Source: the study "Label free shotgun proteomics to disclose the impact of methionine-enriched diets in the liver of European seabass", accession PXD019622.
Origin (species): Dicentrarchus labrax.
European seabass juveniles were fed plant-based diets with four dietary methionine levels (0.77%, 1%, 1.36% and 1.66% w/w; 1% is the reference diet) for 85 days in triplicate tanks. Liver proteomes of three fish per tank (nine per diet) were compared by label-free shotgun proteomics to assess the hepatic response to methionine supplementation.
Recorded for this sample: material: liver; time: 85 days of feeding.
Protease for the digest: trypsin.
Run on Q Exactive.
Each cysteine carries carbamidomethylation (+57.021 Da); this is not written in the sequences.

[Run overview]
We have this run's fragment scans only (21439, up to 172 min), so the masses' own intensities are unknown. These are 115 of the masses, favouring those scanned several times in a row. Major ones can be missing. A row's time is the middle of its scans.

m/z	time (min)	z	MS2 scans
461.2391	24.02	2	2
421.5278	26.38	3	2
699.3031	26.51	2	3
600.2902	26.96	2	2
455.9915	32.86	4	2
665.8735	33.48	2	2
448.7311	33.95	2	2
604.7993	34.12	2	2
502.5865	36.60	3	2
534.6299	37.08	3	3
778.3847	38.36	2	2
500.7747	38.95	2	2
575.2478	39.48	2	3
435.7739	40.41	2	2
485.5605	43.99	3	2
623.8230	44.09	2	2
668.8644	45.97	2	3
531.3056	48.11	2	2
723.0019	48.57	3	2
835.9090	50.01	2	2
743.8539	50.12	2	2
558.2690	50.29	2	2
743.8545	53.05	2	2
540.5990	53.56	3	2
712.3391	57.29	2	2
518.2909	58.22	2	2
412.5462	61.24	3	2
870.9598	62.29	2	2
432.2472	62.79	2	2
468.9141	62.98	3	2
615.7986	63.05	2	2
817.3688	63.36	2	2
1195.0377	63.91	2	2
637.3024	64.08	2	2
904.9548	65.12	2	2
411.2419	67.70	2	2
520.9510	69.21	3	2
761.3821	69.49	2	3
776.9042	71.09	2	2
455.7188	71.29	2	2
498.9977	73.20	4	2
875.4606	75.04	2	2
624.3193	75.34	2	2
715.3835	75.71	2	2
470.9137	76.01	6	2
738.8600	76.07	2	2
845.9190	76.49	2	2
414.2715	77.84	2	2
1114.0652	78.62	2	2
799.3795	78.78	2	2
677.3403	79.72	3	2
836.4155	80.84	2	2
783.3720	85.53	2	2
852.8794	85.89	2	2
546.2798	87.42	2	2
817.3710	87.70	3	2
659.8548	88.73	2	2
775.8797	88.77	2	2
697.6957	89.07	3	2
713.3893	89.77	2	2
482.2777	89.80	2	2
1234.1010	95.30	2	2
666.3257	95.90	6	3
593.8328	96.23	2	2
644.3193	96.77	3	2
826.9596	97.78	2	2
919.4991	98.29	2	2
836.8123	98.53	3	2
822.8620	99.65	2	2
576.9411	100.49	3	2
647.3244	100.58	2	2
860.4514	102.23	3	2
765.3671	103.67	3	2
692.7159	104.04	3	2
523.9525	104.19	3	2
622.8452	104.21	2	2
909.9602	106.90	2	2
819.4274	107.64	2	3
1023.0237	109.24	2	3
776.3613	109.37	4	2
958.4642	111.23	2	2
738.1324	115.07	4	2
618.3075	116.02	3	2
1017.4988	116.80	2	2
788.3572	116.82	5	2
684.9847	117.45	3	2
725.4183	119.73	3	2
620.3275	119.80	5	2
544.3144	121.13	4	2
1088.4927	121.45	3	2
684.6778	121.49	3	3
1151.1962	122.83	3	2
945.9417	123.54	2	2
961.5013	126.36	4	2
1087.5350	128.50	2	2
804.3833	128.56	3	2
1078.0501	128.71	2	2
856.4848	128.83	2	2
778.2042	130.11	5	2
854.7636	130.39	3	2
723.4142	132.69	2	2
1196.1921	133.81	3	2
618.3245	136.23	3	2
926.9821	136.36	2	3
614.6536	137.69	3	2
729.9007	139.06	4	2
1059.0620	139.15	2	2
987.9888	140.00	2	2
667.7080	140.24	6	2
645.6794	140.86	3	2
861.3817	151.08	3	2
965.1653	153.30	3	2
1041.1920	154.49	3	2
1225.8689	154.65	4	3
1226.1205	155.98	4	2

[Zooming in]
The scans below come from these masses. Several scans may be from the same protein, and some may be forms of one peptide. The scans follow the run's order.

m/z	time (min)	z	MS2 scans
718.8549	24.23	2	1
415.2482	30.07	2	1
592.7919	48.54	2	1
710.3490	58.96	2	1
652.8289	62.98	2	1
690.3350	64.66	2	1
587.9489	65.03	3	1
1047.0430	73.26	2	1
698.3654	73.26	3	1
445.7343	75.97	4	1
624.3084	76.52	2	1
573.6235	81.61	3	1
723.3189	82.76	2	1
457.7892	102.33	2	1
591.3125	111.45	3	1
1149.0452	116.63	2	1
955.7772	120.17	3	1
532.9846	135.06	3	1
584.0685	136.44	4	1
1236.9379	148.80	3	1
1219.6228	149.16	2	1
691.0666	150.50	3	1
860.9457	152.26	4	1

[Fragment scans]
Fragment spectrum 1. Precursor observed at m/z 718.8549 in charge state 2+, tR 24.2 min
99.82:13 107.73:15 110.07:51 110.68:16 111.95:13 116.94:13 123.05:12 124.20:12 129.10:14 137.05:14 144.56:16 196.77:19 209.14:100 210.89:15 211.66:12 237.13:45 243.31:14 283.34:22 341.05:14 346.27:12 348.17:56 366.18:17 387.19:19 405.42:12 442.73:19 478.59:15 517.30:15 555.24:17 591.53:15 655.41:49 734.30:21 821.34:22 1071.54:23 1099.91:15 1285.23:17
Annotation: {"209.14": "a_2", "348.17": "b_3-H2O", "110.07": "imm(H)", "237.13": "b_2", "1071.54": "y_9", "821.34": "b_7", "387.19": "y_3-NH3", "366.18": "b_3", "555.24": "int PDNEV", "517.30": "y_4", "129.10": "y_1-H2O"}
Suggested sequence: HVEPDNEVIQEK
P(correct): 90%
Source protein: Hydroxyacylglutathione hydrolase, mitochondrial (LOC127356171, A0A8C4EV95)

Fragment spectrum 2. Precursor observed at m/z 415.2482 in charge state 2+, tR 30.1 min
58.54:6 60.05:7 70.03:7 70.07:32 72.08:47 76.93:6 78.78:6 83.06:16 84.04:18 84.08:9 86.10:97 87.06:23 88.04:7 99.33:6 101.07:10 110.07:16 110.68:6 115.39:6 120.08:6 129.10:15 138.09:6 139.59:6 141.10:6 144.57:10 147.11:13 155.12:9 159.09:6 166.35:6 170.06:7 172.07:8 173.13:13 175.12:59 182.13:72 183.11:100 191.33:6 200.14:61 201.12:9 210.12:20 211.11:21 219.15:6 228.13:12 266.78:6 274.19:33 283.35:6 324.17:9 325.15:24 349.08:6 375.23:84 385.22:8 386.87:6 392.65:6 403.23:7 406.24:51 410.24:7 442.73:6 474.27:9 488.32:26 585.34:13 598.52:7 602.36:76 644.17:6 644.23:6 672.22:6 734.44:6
Annotation: {"183.11": "int TV-H2O", "86.10": "imm(L/I)", "375.23": "y_3", "602.36": "y_5", "200.14": "a_2", "175.12": "y_1", "406.24": "parent-H2O(2+)", "72.08": "imm(V)", "274.19": "y_2", "488.32": "y_4", "325.15": "b_3-NH3", "87.06": "imm(N)", "211.11": "b_2-NH3", "210.12": "b_2-H2O", "84.04": "imm(Q-NH3)", "173.13": "int TV-CO", "585.34": "y_5-NH3", "228.13": "b_2", "101.07": "a_1", "201.12": "int TV", "324.17": "b_3-H2O"}
Suggested sequence: QVNITVR
P(correct): 98%
Source protein: Very-long-chain (3R)-3-hydroxyacyl-CoA dehydratase (hacd3, A0A8P4KB44)

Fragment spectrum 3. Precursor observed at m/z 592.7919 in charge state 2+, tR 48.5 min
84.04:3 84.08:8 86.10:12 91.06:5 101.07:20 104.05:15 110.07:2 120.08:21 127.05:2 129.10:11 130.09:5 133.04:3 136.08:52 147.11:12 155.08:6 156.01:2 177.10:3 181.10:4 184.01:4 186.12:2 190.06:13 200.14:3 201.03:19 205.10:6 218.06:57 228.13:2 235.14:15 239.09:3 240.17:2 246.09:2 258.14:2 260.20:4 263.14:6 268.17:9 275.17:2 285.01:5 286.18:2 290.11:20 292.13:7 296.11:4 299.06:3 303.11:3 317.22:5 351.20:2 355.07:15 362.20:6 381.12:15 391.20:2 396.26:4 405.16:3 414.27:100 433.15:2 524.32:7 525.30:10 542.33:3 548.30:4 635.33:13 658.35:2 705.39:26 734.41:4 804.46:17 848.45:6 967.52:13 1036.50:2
Annotation: {"414.27": "y_4", "218.06": "b_2", "136.08": "imm(Y)", "705.39": "y_6", "101.07": "imm(Q)", "804.46": "y_7", "381.12": "b_3", "235.14": "int YV-CO", "967.52": "y_8", "190.06": "a_2", "86.10": "imm(L/I)", "147.11": "y_1", "129.10": "y_1-H2O", "525.30": "y_5-NH3", "268.17": "int PGL", "84.08": "imm(K-NH3)", "292.13": "int YQ", "263.14": "int YV", "155.08": "int PG", "130.09": "y_1-NH3", "317.22": "y_3", "260.20": "y_2", "396.26": "y_4-H2O", "542.33": "y_5", "84.04": "imm(Q-NH3)", "133.04": "imm(C(cam))", "391.20": "int VYQ"}
Suggested sequence: GCYVYQPGLK
P(correct): 99%
Source protein: Trifunctional enzyme subunit alpha, mitochondrial (A0A8C4H9J1)

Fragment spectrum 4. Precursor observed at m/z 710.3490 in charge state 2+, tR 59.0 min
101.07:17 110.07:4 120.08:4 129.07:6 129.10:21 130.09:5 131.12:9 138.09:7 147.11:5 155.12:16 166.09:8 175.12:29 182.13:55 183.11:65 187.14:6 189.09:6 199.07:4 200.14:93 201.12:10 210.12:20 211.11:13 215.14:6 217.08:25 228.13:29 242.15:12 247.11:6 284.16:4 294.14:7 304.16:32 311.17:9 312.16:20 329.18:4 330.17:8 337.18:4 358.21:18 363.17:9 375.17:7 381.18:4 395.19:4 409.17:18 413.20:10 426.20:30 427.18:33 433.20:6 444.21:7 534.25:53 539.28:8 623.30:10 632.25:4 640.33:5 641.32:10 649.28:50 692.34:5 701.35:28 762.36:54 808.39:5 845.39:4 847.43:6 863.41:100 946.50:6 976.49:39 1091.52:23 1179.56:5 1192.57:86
Annotation: {"863.41": "y_7", "200.14": "a_2", "1192.57": "y_10", "183.11": "int VT-H2O", "762.36": "y_6", "534.25": "y_4", "649.28": "y_5", "976.49": "y_8", "427.18": "b_4-NH3", "304.16": "y_2", "426.20": "b_4-H2O", "228.13": "b_2", "175.12": "y_1", "701.35": "parent-H2O(2+)", "217.08": "int TD", "1091.52": "y_9", "312.16": "b_3-NH3", "210.12": "b_2-H2O", "101.07": "a_1", "211.11": "b_2-NH3", "641.32": "b_6-NH3", "201.12": "int VT", "311.17": "b_3-H2O", "539.28": "b_5-H2O", "330.17": "int TDL", "444.21": "b_4", "433.20": "y_3", "189.09": "int TD-CO", "187.14": "int LT-CO", "215.14": "int LT", "640.33": "b_6-H2O", "329.18": "b_3", "199.07": "int TD-H2O", "845.39": "y_7-H2O", "632.25": "y_5-NH3"}
Suggested sequence: QVTDLTIDTEER
P(correct): 99%
Source protein: Eukaryotic translation initiation factor 4 gamma, 1a (A0A8P4KB37)

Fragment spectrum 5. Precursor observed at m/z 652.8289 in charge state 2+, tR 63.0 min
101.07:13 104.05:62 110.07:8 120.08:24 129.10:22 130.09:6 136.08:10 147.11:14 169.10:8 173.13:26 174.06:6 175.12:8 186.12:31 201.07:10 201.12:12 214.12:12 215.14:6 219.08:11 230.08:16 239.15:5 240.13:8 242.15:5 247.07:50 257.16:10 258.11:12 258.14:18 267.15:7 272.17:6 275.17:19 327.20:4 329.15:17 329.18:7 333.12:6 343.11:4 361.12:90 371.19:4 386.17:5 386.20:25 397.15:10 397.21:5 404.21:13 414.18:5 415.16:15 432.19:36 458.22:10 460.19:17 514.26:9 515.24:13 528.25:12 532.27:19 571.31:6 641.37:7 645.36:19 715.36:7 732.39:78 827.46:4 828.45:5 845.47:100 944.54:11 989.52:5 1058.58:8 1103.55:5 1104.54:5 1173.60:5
Annotation: {"845.47": "y_7", "361.12": "b_3", "732.39": "y_6", "104.05": "imm(M)", "247.07": "b_2", "432.19": "a_4", "186.12": "int NV-CO", "173.13": "int LS-CO", "386.20": "y_3-H2O", "129.10": "y_1-H2O", "645.36": "y_5", "532.27": "y_4", "275.17": "y_2", "258.14": "y_2-NH3", "460.19": "b_4", "329.15": "int DNV", "230.08": "int DN", "147.11": "y_1", "404.21": "y_3", "101.07": "imm(Q)", "515.24": "y_4-NH3", "214.12": "int NV", "201.12": "int LS", "258.11": "int QE", "944.54": "y_8", "219.08": "a_2", "257.16": "y_2-H2O", "458.22": "int SLQE", "514.26": "y_4-H2O", "1058.58": "y_9", "329.18": "int SLQ", "715.36": "y_6-NH3", "130.09": "y_1-NH3", "333.12": "a_3", "828.45": "y_7-NH3", "242.15": "int LQ", "1173.60": "y_10", "386.17": "int QEQ", "343.11": "b_3-H2O", "371.19": "int LQE", "327.20": "int NVL", "827.46": "y_7-H2O"}
Suggested sequence: MDNVLSLQEQK
P(correct): 99%
Source protein: Vitellogenin domain-containing protein (apobb.1, A0A8C4GX89)

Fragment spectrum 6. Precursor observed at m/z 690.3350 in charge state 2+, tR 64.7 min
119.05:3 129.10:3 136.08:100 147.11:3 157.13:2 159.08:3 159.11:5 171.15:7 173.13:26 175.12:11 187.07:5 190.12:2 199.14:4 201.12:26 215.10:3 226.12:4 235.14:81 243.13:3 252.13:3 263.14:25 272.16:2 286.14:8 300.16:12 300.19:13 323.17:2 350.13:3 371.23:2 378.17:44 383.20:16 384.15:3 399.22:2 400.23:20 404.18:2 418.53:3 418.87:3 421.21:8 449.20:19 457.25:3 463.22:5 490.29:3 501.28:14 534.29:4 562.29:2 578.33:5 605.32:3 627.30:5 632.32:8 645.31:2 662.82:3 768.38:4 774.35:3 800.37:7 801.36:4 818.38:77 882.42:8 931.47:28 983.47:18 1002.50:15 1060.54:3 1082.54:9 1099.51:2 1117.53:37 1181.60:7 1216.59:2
Annotation: {"136.08": "imm(Y)", "235.14": "a_2", "818.38": "y_7", "378.17": "b_3", "1117.53": "y_10", "931.47": "y_8", "263.14": "b_2", "400.23": "y_3", "449.20": "b_4", "383.20": "y_3-NH3", "1002.50": "y_9", "501.28": "y_4", "300.16": "int DAI", "175.12": "y_1", "421.21": "a_4", "286.14": "int VDA", "632.32": "y_5", "800.37": "y_7-H2O", "187.07": "int DA", "226.12": "int PQ", "801.36": "y_7-NH3", "534.29": "a_5", "243.13": "int IE", "215.10": "int VD", "159.08": "int DA-CO", "1216.59": "y_11", "1099.51": "y_10-H2O", "562.29": "b_5", "399.22": "int VDAI"}
Suggested sequence: YVDAIEGMTPQR
P(correct): 99%
Source protein: Lysosome membrane protein 2 (LOC127370461, A0A8C4F2D3)

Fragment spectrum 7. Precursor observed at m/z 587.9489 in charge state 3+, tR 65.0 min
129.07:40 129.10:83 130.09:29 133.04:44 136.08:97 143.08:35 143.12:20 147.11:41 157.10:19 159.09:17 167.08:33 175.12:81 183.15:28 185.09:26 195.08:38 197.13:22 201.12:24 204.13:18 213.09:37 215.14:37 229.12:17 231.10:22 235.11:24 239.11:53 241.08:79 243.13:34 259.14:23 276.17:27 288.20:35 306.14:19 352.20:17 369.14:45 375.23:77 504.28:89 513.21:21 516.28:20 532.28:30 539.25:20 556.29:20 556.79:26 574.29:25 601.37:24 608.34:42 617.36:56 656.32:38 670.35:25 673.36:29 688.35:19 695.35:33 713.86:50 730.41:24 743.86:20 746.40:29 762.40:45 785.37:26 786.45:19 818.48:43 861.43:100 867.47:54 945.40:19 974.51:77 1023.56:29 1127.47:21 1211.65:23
Annotation: {"861.43": "y_7", "136.08": "imm(Y)", "504.28": "y_4", "175.12": "y_1", "241.08": "b_2-H2O", "375.23": "y_3", "974.51": "y_8", "617.36": "y_5", "369.14": "b_3-H2O", "746.40": "y_6", "276.17": "y_2", "556.79": "y_9(2+) 13C", "259.14": "y_2-NH3", "231.10": "a_2", "1127.47": "b_9-H2O", "556.29": "y_9(2+)", "743.86": "y_12-NH3(2+)", "688.35": "y_11(2+)", "352.20": "int THL"}
Suggested sequence: EEQYTHLDELEVTR
P(correct): 99%
Source protein: Heat shock protein 4a (hspa4a, A0A8C4EHN0)

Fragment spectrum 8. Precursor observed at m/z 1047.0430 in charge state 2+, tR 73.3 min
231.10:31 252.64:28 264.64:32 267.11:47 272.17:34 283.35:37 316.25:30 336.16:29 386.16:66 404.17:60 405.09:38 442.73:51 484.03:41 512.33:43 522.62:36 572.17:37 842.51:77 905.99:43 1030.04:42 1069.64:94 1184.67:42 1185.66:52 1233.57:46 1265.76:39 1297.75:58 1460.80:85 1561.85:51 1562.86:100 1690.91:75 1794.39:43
Annotation: {"1069.64": "y_10", "1460.80": "y_13", "842.51": "y_8", "386.16": "b_3-H2O", "404.17": "b_3", "1297.75": "y_12", "1185.66": "y_11 13C", "1561.85": "y_14", "267.11": "b_2", "1233.57": "b_10-H2O", "1184.67": "y_11"}
Suggested sequence: EHHQTYLDLNPTTGVIVR
P(correct): 90%
Source protein: Lysosome membrane protein 2 (LOC127370461, A0A8C4F2D3)

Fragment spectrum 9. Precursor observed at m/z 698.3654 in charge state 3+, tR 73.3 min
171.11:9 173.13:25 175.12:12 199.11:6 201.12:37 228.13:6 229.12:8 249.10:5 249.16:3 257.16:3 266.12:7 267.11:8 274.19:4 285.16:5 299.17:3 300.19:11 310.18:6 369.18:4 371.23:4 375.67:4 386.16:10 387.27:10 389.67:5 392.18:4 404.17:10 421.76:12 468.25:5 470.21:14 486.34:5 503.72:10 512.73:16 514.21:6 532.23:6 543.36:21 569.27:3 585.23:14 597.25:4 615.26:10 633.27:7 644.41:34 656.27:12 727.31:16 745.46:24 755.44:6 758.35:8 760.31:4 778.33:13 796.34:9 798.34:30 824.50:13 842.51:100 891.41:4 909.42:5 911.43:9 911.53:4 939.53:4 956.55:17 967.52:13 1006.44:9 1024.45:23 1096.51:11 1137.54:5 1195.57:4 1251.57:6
Same neutral mass as scan 8, in a different charge state and at about the same time. The peaks in common include that scan's b_2, b_3 and y_8.
Annotation: {"842.51": "y_8", "201.12": "int LD-CO", "644.41": "y_6", "745.46": "y_7", "1024.45": "b_8", "543.36": "y_5", "956.55": "y_9", "512.73": "b_8(2+)", "824.50": "y_8-H2O", "778.33": "b_6-H2O", "421.76": "y_8(2+)", "175.12": "y_1", "387.27": "y_3", "615.26": "b_5-H2O", "404.17": "b_3", "386.16": "b_3-H2O", "503.72": "b_8-H2O(2+)", "796.34": "b_6", "171.11": "int PT-CO", "1006.44": "b_8-H2O", "267.11": "b_2", "229.12": "int LD", "633.27": "b_5", "266.12": "int HQ", "532.23": "b_4", "514.21": "b_4-H2O", "1251.57": "b_10", "228.13": "int LN", "199.11": "int PT", "486.34": "y_4", "909.42": "b_7", "249.10": "b_2-H2O", "389.67": "b_6-H2O(2+)", "1137.54": "b_9", "392.18": "int YLD", "939.53": "y_9-NH3", "891.41": "b_7-H2O", "371.23": "int TGVI", "274.19": "y_2", "569.27": "b_9(2+)", "257.16": "y_2-NH3"}
Suggested sequence: EHHQTYLDLNPTTGVIVR
P(correct): 99%
Source protein: Lysosome membrane protein 2 (LOC127370461, A0A8C4F2D3)

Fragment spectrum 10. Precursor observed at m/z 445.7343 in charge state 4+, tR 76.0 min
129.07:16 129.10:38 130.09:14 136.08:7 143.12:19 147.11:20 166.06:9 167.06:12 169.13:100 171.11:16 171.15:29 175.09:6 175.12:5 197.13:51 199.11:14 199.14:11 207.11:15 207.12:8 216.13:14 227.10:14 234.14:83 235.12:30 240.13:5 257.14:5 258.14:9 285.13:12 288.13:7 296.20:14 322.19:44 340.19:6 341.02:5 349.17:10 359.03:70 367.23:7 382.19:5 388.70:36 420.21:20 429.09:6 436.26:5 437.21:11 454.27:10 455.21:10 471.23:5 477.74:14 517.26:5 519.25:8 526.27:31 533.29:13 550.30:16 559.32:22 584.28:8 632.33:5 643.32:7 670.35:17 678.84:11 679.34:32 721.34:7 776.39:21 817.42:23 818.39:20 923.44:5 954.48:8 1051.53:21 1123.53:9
Annotation: {"234.14": "y_2", "322.19": "int HLA", "129.10": "y_1-H2O", "526.27": "y_9(2+)", "817.42": "y_7", "1051.53": "y_9", "147.11": "y_1", "420.21": "y_4", "670.35": "y_6", "129.07": "b_2", "130.09": "y_1-NH3", "477.74": "y_8(2+)", "296.20": "int PVV", "216.13": "y_2-H2O", "533.29": "y_5", "437.21": "int HLAD", "678.84": "y_12(2+)", "349.17": "y_3", "454.27": "int PVVAS", "258.14": "y_5-H2O(2+)", "519.25": "int PHFH", "954.48": "y_8", "643.32": "y_11(2+)", "367.23": "int APVV", "632.33": "int PHFHL", "382.19": "int FPH", "517.26": "y_9-H2O(2+)"}
Suggested sequence: GAPVVASFPHFHLADSK
P(correct): 99%
Source protein: Lysosome membrane protein 2 (LOC127370461, A0A8C4F2D3)

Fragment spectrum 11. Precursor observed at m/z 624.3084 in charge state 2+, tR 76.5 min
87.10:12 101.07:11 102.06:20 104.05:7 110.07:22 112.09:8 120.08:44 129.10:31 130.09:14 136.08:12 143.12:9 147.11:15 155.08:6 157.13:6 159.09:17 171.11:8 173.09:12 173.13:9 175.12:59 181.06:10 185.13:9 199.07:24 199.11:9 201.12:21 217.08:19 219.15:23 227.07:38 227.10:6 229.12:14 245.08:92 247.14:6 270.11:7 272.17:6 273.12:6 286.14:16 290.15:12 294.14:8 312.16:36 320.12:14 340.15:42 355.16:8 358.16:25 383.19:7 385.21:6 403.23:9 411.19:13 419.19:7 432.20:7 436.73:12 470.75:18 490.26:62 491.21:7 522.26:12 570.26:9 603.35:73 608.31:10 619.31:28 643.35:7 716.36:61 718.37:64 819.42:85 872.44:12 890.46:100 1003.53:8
Annotation: {"890.46": "y_8", "245.08": "b_2", "819.42": "y_7", "603.35": "y_5", "718.37": "y_6", "490.26": "y_4", "175.12": "y_1", "340.15": "b_3-H2O", "227.07": "b_2-H2O", "358.16": "b_3", "201.12": "int IS", "102.06": "a_1", "217.08": "a_2", "229.12": "int DI", "411.19": "b_4-H2O", "290.15": "y_2", "872.44": "y_8-H2O", "436.73": "y_8-H2O(2+)", "173.09": "int AT", "403.23": "y_3", "173.13": "int IS-CO", "185.13": "int IA", "1003.53": "y_9", "112.09": "imm(R-NH3)", "155.08": "int AT-H2O", "157.13": "int IA-CO", "273.12": "y_2-NH3"}
Suggested sequence: EDIATDISLDR
P(correct): 99%
Source protein: Vitellogenin domain-containing protein (apobb.1, A0A8C4GX89)

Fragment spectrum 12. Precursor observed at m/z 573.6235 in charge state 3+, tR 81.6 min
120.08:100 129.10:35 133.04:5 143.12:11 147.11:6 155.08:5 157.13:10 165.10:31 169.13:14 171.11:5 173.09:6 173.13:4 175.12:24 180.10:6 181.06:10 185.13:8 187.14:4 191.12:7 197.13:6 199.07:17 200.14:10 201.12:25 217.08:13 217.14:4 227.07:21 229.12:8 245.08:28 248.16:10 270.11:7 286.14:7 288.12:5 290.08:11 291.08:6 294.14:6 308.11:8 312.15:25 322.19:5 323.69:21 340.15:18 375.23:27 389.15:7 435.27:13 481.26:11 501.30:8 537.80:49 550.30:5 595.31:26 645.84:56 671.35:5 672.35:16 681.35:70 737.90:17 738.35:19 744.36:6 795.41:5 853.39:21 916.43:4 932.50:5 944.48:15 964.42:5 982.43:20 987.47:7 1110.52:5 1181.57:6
Annotation: {"681.35": "y_12(2+)", "645.84": "y_11(2+)", "537.80": "y_9(2+)", "245.08": "b_2", "375.23": "y_3", "595.31": "y_10(2+)", "201.12": "int IS", "175.12": "y_1", "227.07": "b_2-H2O", "323.69": "y_5(2+)", "340.15": "b_3-H2O", "737.90": "y_13(2+)", "672.35": "y_12-H2O(2+)", "944.48": "y_8-NH3", "217.08": "a_2", "481.26": "y_8(2+)", "157.13": "int IA-CO", "185.13": "int IA", "229.12": "int DI", "270.11": "int ATD-H2O", "173.09": "int AT", "744.36": "y_6-NH3", "795.41": "y_14(2+)", "155.08": "int AT-H2O", "288.12": "int ATD", "173.13": "int IS-CO"}
Suggested sequence: EDIATDISLDRDLSR
P(correct): 99%
Source protein: Vitellogenin domain-containing protein (apobb.1, A0A8C4GX89)

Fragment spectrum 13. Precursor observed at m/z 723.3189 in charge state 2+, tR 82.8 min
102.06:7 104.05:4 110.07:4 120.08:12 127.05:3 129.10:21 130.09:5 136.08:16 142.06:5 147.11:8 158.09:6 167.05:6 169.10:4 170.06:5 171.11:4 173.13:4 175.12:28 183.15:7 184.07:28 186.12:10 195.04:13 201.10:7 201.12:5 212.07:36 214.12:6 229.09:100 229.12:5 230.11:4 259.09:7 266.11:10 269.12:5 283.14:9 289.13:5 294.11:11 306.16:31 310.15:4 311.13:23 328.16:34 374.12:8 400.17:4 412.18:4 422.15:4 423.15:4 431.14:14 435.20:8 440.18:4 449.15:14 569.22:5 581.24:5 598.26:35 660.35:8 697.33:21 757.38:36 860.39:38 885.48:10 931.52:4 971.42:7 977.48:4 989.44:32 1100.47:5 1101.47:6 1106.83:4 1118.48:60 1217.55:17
Annotation: {"229.09": "b_2", "1118.48": "y_8", "860.39": "y_6", "212.07": "b_2-NH3", "598.26": "y_4", "328.16": "b_3", "989.44": "y_7", "306.16": "y_2", "175.12": "y_1", "311.13": "b_3-NH3", "697.33": "y_5", "1217.55": "y_9", "136.08": "imm(Y)", "186.12": "int NV-CO", "435.20": "y_3", "259.09": "int EE", "971.42": "y_7-H2O", "102.06": "imm(E)", "201.10": "a_2", "158.09": "y_1-NH3", "1101.47": "y_8-H2O 13C", "214.12": "int NV", "201.12": "int VE-CO", "1100.47": "y_8-H2O", "229.12": "int VE", "569.22": "b_5-NH3", "289.13": "y_2-NH3", "581.24": "y_4-NH3", "422.15": "int EEY", "310.15": "b_3-H2O", "104.05": "imm(M)", "440.18": "b_4-NH3"}
Suggested sequence: NNVEEYVYEMR
P(correct): 99%
Source protein: Heat shock protein 4a (hspa4a, A0A8C4EHN0)

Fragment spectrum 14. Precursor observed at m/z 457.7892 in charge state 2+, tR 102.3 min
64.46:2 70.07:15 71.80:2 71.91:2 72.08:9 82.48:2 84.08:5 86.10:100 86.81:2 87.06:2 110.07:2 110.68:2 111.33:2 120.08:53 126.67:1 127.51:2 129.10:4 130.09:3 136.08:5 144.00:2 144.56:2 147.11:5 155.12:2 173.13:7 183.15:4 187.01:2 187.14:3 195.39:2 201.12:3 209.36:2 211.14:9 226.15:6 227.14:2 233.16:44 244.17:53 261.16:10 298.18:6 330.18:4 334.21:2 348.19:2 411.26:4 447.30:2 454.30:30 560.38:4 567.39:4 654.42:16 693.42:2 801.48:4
Annotation: {"86.10": "imm(L/I)", "120.08": "imm(F)", "244.17": "y_2", "233.16": "a_2", "454.30": "y_4", "654.42": "y_6", "70.07": "imm(P)", "261.16": "b_2", "211.14": "int IP", "173.13": "int SI-CO", "298.18": "int SIP", "226.15": "y_2-H2O", "147.11": "y_1", "84.08": "imm(K-NH3)", "330.18": "b_3-H2O", "567.39": "y_5", "801.48": "y_7", "129.10": "y_1-H2O", "411.26": "int SIPL", "183.15": "int IP-CO", "130.09": "y_1-NH3", "201.12": "int SI", "227.14": "y_2-NH3", "348.19": "b_3"}
Suggested sequence: LFSIPLPK
P(correct): 99%
Source protein: Very-long-chain (3R)-3-hydroxyacyl-CoA dehydratase (hacd3, A0A8P4KB44)

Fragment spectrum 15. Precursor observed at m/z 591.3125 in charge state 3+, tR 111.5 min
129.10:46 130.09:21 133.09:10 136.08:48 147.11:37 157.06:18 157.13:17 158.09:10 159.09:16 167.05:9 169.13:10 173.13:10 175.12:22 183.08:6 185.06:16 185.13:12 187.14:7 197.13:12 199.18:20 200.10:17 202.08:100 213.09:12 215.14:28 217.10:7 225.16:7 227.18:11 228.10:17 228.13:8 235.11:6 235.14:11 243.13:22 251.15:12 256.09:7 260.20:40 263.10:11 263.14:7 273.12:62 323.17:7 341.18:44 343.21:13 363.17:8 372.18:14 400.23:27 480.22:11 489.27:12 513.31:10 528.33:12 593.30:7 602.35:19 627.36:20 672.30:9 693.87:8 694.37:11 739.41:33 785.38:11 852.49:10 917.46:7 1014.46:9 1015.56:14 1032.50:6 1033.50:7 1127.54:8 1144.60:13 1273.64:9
Annotation: {"202.08": "b_2", "273.12": "b_3", "136.08": "imm(Y)", "129.10": "y_1-H2O", "260.20": "y_2", "147.11": "y_1", "739.41": "y_6", "215.14": "int IE-CO", "243.13": "int IE", "130.09": "y_1-NH3", "199.18": "int II-CO", "602.35": "y_5", "157.13": "int AI-CO", "185.06": "b_2-NH3", "1015.56": "y_8", "372.18": "int IEE", "1144.60": "y_9", "251.15": "int LH", "185.13": "int AI", "489.27": "y_4", "480.22": "int HIND", "694.37": "y_11(2+) 13C", "227.18": "int II", "852.49": "y_7", "1273.64": "y_10", "228.13": "int IN", "693.87": "y_11(2+)", "256.09": "b_3-NH3"}
Suggested sequence: SNAIIEEYLHINDLK
P(correct): 99%
Source protein: Eukaryotic translation initiation factor 4 gamma, 1a (A0A8P4KB37)

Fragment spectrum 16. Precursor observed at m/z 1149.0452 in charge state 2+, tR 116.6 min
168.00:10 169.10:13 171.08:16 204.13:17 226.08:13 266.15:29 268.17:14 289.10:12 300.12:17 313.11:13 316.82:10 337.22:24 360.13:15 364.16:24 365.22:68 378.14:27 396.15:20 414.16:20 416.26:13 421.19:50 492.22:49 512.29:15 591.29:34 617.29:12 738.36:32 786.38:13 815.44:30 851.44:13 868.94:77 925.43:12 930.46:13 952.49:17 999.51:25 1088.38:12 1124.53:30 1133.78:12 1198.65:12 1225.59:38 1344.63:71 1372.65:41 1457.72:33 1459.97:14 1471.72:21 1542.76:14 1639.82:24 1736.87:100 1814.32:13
Annotation: {"1736.87": "y_17", "868.94": "y_17(2+)", "365.22": "int PPAV", "421.19": "y_4", "492.22": "y_5", "1372.65": "y_13", "1225.59": "y_12", "591.29": "y_6", "738.36": "y_7", "1124.53": "y_11", "266.15": "int PPA", "1639.82": "y_16", "364.16": "y_3", "1471.72": "y_14", "414.16": "b_4-H2O", "204.13": "y_2", "952.49": "y_9", "512.29": "int PPAVF", "268.17": "int PAV", "1542.76": "y_15", "313.11": "b_3-H2O", "169.10": "int PA", "226.08": "b_2-H2O", "851.44": "y_8", "925.43": "b_9", "289.10": "int AGC"}
Suggested sequence: ENSTEPPAVFTGDTLFVAGCGK
P(correct): 99%
Source protein: Hydroxyacylglutathione hydrolase, mitochondrial (LOC127356171, A0A8C4EV95)

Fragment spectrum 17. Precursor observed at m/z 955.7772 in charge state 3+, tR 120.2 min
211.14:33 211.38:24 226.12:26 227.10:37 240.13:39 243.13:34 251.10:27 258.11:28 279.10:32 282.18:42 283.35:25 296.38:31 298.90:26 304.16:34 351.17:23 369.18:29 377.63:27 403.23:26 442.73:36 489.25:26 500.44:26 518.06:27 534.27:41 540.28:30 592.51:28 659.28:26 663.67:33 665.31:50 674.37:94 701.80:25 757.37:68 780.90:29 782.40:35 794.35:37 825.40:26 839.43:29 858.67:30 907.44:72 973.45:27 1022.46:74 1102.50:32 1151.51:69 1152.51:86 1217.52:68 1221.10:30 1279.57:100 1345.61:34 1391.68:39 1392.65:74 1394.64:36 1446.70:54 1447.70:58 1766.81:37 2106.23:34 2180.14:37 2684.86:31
Annotation: -
Suggested sequence: none found

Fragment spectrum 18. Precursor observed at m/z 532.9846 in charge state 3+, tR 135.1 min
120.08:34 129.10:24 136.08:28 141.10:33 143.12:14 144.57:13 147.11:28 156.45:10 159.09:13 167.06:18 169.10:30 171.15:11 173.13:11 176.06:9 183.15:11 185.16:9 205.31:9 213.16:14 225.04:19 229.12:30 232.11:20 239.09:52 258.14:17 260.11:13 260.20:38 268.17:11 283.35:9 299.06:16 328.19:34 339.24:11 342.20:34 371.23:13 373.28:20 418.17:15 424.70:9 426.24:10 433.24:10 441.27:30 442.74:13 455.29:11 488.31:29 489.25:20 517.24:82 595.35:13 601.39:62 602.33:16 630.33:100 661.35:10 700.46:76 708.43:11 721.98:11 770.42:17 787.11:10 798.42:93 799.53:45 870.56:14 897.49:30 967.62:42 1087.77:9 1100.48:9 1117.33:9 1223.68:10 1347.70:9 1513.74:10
Annotation: {"630.33": "b_5", "798.42": "b_7", "517.24": "b_4", "700.46": "y_6", "601.39": "y_5", "799.53": "y_7", "967.62": "y_9", "260.20": "y_2", "328.19": "int VLD", "342.20": "int LDL", "141.10": "int PA-CO", "441.27": "int VLDL", "169.10": "int PA", "897.49": "b_8", "229.12": "int LD", "488.31": "y_4", "147.11": "y_1", "129.10": "y_1-H2O", "489.25": "a_4", "232.11": "int CV-CO", "373.28": "y_3", "770.42": "a_7", "258.14": "b_2", "602.33": "a_5", "418.17": "b_3", "213.16": "int VL", "870.56": "y_8", "260.11": "int CV", "595.35": "int PAVVLD", "455.29": "int LDLL", "268.17": "int PAV", "185.16": "int VL-CO"}
Suggested sequence: KECVLPAVVLDLLK
P(correct): 99%
Source protein: Myb-binding protein 1A (mybbp1a, A0A8C4F9M5)

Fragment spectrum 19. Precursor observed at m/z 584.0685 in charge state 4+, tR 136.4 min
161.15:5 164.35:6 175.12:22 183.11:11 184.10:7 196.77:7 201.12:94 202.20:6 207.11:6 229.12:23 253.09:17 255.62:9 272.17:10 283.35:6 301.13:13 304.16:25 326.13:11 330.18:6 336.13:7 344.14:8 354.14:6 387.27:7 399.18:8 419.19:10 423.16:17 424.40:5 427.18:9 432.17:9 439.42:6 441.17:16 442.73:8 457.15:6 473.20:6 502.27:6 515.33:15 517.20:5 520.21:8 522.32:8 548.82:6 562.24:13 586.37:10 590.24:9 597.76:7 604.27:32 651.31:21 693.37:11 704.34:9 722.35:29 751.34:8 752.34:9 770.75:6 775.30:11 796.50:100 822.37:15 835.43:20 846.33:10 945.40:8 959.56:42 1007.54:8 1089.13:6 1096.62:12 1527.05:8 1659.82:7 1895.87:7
Annotation: {"796.50": "y_7", "959.56": "y_8", "722.35": "b_7", "175.12": "y_1", "651.31": "b_6", "835.43": "b_8", "253.09": "b_2", "423.16": "b_4-H2O", "441.17": "b_4", "515.33": "y_4", "301.13": "int HY", "1096.62": "y_9", "693.37": "y_12(2+)", "326.13": "int GMH", "586.37": "y_5", "704.34": "b_7-H2O", "427.18": "int TGMH", "432.17": "int MHY", "520.21": "b_5-H2O", "336.13": "b_3-H2O", "387.27": "y_3", "354.14": "b_3", "548.82": "y_9(2+)"}
Suggested sequence: DHTSPLALITGMHYPLAQLVR
P(correct): 99%
Source protein: Vitellogenin domain-containing protein (apobb.1, A0A8C4GX89)

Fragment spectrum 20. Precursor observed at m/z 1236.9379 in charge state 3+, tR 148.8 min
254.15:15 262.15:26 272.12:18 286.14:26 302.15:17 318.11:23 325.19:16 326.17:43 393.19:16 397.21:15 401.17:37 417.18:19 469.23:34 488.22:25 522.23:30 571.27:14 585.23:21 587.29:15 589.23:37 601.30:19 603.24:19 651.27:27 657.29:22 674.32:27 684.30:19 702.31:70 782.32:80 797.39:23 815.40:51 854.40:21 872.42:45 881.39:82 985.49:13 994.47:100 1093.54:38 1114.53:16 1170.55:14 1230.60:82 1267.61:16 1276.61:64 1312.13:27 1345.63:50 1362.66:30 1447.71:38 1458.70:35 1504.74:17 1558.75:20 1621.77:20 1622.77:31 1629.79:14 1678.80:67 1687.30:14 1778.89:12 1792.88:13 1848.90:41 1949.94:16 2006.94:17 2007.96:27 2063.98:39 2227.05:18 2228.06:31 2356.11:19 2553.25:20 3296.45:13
Annotation: {"994.47": "y_8", "1230.60": "y_10", "881.39": "y_7", "782.32": "y_6", "702.31": "b_7", "1678.80": "y_14", "1276.61": "y_23(2+)", "815.40": "b_8", "1345.63": "y_11", "872.42": "b_9", "326.17": "int PVE", "1848.90": "y_16", "2063.98": "y_19", "1447.71": "y_27(2+)", "1093.54": "y_9", "401.17": "b_4", "589.23": "b_6", "1458.70": "y_12", "2228.06": "y_20 13C", "1622.77": "y_13 13C", "522.23": "y_4", "1362.66": "y_25(2+)", "2007.96": "y_18 13C", "1312.13": "y_24(2+)", "674.32": "a_7", "651.27": "y_5", "262.15": "y_2", "286.14": "int VGE", "318.11": "int GEM", "797.39": "b_8-H2O", "854.40": "b_9-H2O", "1621.77": "y_13", "684.30": "b_7-H2O", "417.18": "int VGEM", "2356.11": "y_21", "2227.05": "y_20", "272.12": "b_3", "302.15": "int MGL", "2006.94": "y_18", "393.19": "y_3", "1267.61": "y_23-H2O(2+)", "1949.94": "y_17", "397.21": "int APVE", "985.49": "b_10"}
Suggested sequence: DVGEMGLLGITAPVEYGGTGLGYLDHVIVMEEMSR
P(correct): 99%
Source protein: Isovaleryl-CoA dehydrogenase, mitochondrial (ivd, A0A8C4HXF0)

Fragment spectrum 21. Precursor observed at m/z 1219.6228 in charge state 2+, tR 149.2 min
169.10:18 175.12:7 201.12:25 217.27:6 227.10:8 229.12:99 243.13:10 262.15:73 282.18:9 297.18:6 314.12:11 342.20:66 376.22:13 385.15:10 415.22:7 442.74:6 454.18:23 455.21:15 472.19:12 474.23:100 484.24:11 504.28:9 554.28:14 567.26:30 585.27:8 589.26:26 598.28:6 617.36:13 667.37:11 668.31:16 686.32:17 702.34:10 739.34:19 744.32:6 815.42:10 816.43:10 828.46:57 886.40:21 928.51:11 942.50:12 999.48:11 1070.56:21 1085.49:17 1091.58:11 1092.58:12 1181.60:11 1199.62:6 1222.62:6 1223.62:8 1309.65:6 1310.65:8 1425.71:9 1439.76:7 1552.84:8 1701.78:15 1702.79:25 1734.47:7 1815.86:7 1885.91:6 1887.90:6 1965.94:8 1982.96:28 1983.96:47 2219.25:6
Annotation: {"474.23": "y_4", "229.12": "b_2", "262.15": "y_2", "342.20": "b_3", "1983.96": "y_17 13C", "1982.96": "y_17", "589.26": "y_5", "201.12": "a_2", "1702.79": "y_14 13C", "169.10": "int PA", "1701.78": "y_14", "1092.58": "y_9 13C", "484.24": "int PALSD", "928.51": "y_8", "1091.58": "y_9", "702.34": "y_6", "816.43": "y_7 13C", "815.42": "y_7", "243.13": "int EL", "282.18": "int LPA", "1223.62": "y_10 13C", "1965.94": "y_17-NH3", "175.12": "y_1", "1885.91": "y_16", "1222.62": "y_10", "598.28": "int PALSDN"}
Suggested sequence: VELLPALSDNYMYLLIDPDSR picked at isotope +1
P(correct): 99%
Source protein: Hydroxyacylglutathione hydrolase, mitochondrial (LOC127356171, A0A8C4EV95)

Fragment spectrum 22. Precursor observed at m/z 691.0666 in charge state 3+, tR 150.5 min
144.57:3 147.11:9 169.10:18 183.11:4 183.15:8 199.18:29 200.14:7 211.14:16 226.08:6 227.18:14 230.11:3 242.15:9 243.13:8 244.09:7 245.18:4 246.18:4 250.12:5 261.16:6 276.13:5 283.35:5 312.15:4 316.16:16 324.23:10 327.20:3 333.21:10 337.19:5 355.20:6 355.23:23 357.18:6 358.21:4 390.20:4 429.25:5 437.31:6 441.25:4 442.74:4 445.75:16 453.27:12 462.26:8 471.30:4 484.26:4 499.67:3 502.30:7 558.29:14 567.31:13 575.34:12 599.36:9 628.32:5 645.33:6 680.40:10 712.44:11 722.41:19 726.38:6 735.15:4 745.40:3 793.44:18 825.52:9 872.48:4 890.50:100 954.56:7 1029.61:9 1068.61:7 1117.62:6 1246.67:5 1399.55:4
Annotation: {"890.50": "y_8", "199.18": "a_2", "355.23": "b_3", "722.41": "y_6", "169.10": "int PA", "793.44": "y_7", "445.75": "y_8(2+)", "316.16": "int PAF", "211.14": "int PL", "558.29": "int PAFLE", "227.18": "b_2", "567.31": "int PLIEN", "453.27": "int PLIE", "575.34": "y_5", "712.44": "b_6", "333.21": "y_3", "324.23": "int PLI", "680.40": "int PLIENL", "147.11": "y_1", "825.52": "b_7", "599.36": "b_5", "242.15": "int IQ", "462.26": "y_4", "243.13": "int IE", "183.15": "int PL-CO", "1068.61": "b_9", "244.09": "int EN", "954.56": "b_8", "502.30": "b_4", "261.16": "int FL", "645.33": "int PAFLES", "357.18": "int IEN", "1117.62": "y_10", "226.08": "int EN-H2O", "276.13": "int QF", "429.25": "int LPAF", "1246.67": "y_11", "471.30": "int FPLI", "872.48": "y_8-H2O", "246.18": "y_2", "358.21": "int FPL", "390.20": "int FLE"}
Suggested sequence: IIQFPLIENLPAFLESVK
P(correct): 99%
Source protein: Vitellogenin domain-containing protein (apobb.1, A0A8C4GX89)

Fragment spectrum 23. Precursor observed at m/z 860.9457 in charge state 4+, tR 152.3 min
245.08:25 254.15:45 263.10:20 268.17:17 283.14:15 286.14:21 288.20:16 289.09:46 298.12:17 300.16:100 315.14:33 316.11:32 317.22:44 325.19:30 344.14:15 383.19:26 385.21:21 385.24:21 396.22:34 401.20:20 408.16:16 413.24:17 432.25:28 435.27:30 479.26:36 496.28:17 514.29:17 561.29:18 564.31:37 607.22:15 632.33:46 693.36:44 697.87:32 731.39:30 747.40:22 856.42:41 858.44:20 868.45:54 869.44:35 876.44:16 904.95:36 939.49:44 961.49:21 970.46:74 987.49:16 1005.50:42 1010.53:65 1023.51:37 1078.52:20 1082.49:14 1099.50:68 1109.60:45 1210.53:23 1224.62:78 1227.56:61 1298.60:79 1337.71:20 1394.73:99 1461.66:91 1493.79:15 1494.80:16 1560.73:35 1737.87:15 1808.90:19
Annotation: {"300.16": "b_3", "1394.73": "y_14", "1224.62": "y_12", "1010.53": "y_10", "868.45": "y_8", "632.33": "y_6", "254.15": "int PVG", "1109.60": "y_11", "317.22": "y_3", "939.49": "y_9", "1005.50": "b_10-H2O", "1023.51": "b_10", "904.95": "y_18(2+)", "869.44": "y_17(2+)", "396.22": "int PVGAA", "316.11": "int ADE", "697.87": "y_14(2+)", "731.39": "y_7", "325.19": "int PVGA", "432.25": "y_4", "245.08": "int DE", "747.40": "y_15(2+)", "286.14": "int EVG", "385.21": "int VGID", "961.49": "y_19(2+)", "385.24": "a_4", "1337.71": "y_13", "401.20": "int DALT", "858.44": "b_9-H2O", "1808.90": "y_18", "561.29": "y_5", "514.29": "b_5", "413.24": "b_4", "496.28": "b_5-H2O", "876.44": "b_9", "1494.80": "y_15 13C", "1493.79": "y_15", "1737.87": "y_17", "344.14": "int DEV"}
Suggested sequence: LDALTTGFGFPVGAATLADEVGIDVAAHVAEDLGK
P(correct): 99%
Source protein: Trifunctional enzyme subunit alpha, mitochondrial (A0A8C4H9J1)

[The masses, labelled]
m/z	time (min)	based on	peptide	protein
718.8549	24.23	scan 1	HVEPDNEVIQEK	Hydroxyacylglutathione hydrolase, mitochondrial (A0A8C4EV95)
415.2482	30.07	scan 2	QVNITVR	hacd3
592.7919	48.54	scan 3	GCYVYQPGLK	Trifunctional enzyme subunit alpha, mitochondrial (A0A8C4H9J1)
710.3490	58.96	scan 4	QVTDLTIDTEER	Eukaryotic translation initiation factor 4 gamma, 1a (A0A8P4KB37)
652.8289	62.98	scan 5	MDNVLSLQEQK	apobb.1
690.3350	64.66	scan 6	YVDAIEGMTPQR	Lysosome membrane protein 2 (A0A8C4F2D3)
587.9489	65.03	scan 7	EEQYTHLDELEVTR	hspa4a
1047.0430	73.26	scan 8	EHHQTYLDLNPTTGVIVR	Lysosome membrane protein 2 (A0A8C4F2D3)
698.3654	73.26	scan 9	EHHQTYLDLNPTTGVIVR	Lysosome membrane protein 2 (A0A8C4F2D3)
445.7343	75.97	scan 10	GAPVVASFPHFHLADSK	Lysosome membrane protein 2 (A0A8C4F2D3)
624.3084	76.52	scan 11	EDIATDISLDR	apobb.1
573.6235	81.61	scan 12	EDIATDISLDRDLSR	apobb.1
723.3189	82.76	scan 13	NNVEEYVYEMR	hspa4a
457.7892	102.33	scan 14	LFSIPLPK	hacd3
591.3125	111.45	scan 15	SNAIIEEYLHINDLK	Eukaryotic translation initiation factor 4 gamma, 1a (A0A8P4KB37)
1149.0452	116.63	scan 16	ENSTEPPAVFTGDTLFVAGCGK	Hydroxyacylglutathione hydrolase, mitochondrial (A0A8C4EV95)
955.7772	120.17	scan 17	unassigned	-
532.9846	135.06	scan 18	KECVLPAVVLDLLK	mybbp1a
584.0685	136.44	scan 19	DHTSPLALITGMHYPLAQLVR	apobb.1
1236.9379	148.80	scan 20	DVGEMGLLGITAPVEYGGTGLGYLDHVIVMEEMSR	ivd
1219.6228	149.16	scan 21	VELLPALSDNYMYLLIDPDSR picked at isotope +1	Hydroxyacylglutathione hydrolase, mitochondrial (A0A8C4EV95)
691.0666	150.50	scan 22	IIQFPLIENLPAFLESVK	apobb.1
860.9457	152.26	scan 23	LDALTTGFGFPVGAATLADEVGIDVAAHVAEDLGK	Trifunctional enzyme subunit alpha, mitochondrial (A0A8C4H9J1)

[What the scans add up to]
- Scans 1, 16 and 21: 3 peptides of Hydroxyacylglutathione hydrolase, mitochondrial (LOC127356171, A0A8C4EV95). These scans cover residues 58-78, 177-198 and 240-251 of its 315 residues.
- Scans 2 and 14: 2 peptides of Very-long-chain (3R)-3-hydroxyacyl-CoA dehydratase (hacd3, A0A8P4KB44). These scans cover residues 74-80 and 304-311 of its 357 residues.
- Scans 3 and 23: 2 peptides of Trifunctional enzyme subunit alpha, mitochondrial (A0A8C4H9J1). These scans cover residues 552-586 and 616-625 of its 744 residues.
- Scans 4 and 15: 2 peptides of Eukaryotic translation initiation factor 4 gamma, 1a (A0A8P4KB37). These scans cover residues 905-916 and 1426-1440 of its 1782 residues.
- Scans 5, 11, 12, 19 and 22: 5 peptides of Vitellogenin domain-containing protein (apobb.1, A0A8C4GX89). These scans cover residues 182-196, 205-225, 1862-1872 and 1938-1955 of its 3807 residues.
- Scans 6, 8, 9 and 10: 3 peptides of Lysosome membrane protein 2 (LOC127370461, A0A8C4F2D3). These scans cover residues 338-384 of its 520 residues.
- Scans 7 and 13: 2 peptides of Heat shock protein 4a (hspa4a, A0A8C4EHN0). These scans cover residues 619-629 and 720-733 of its 839 residues.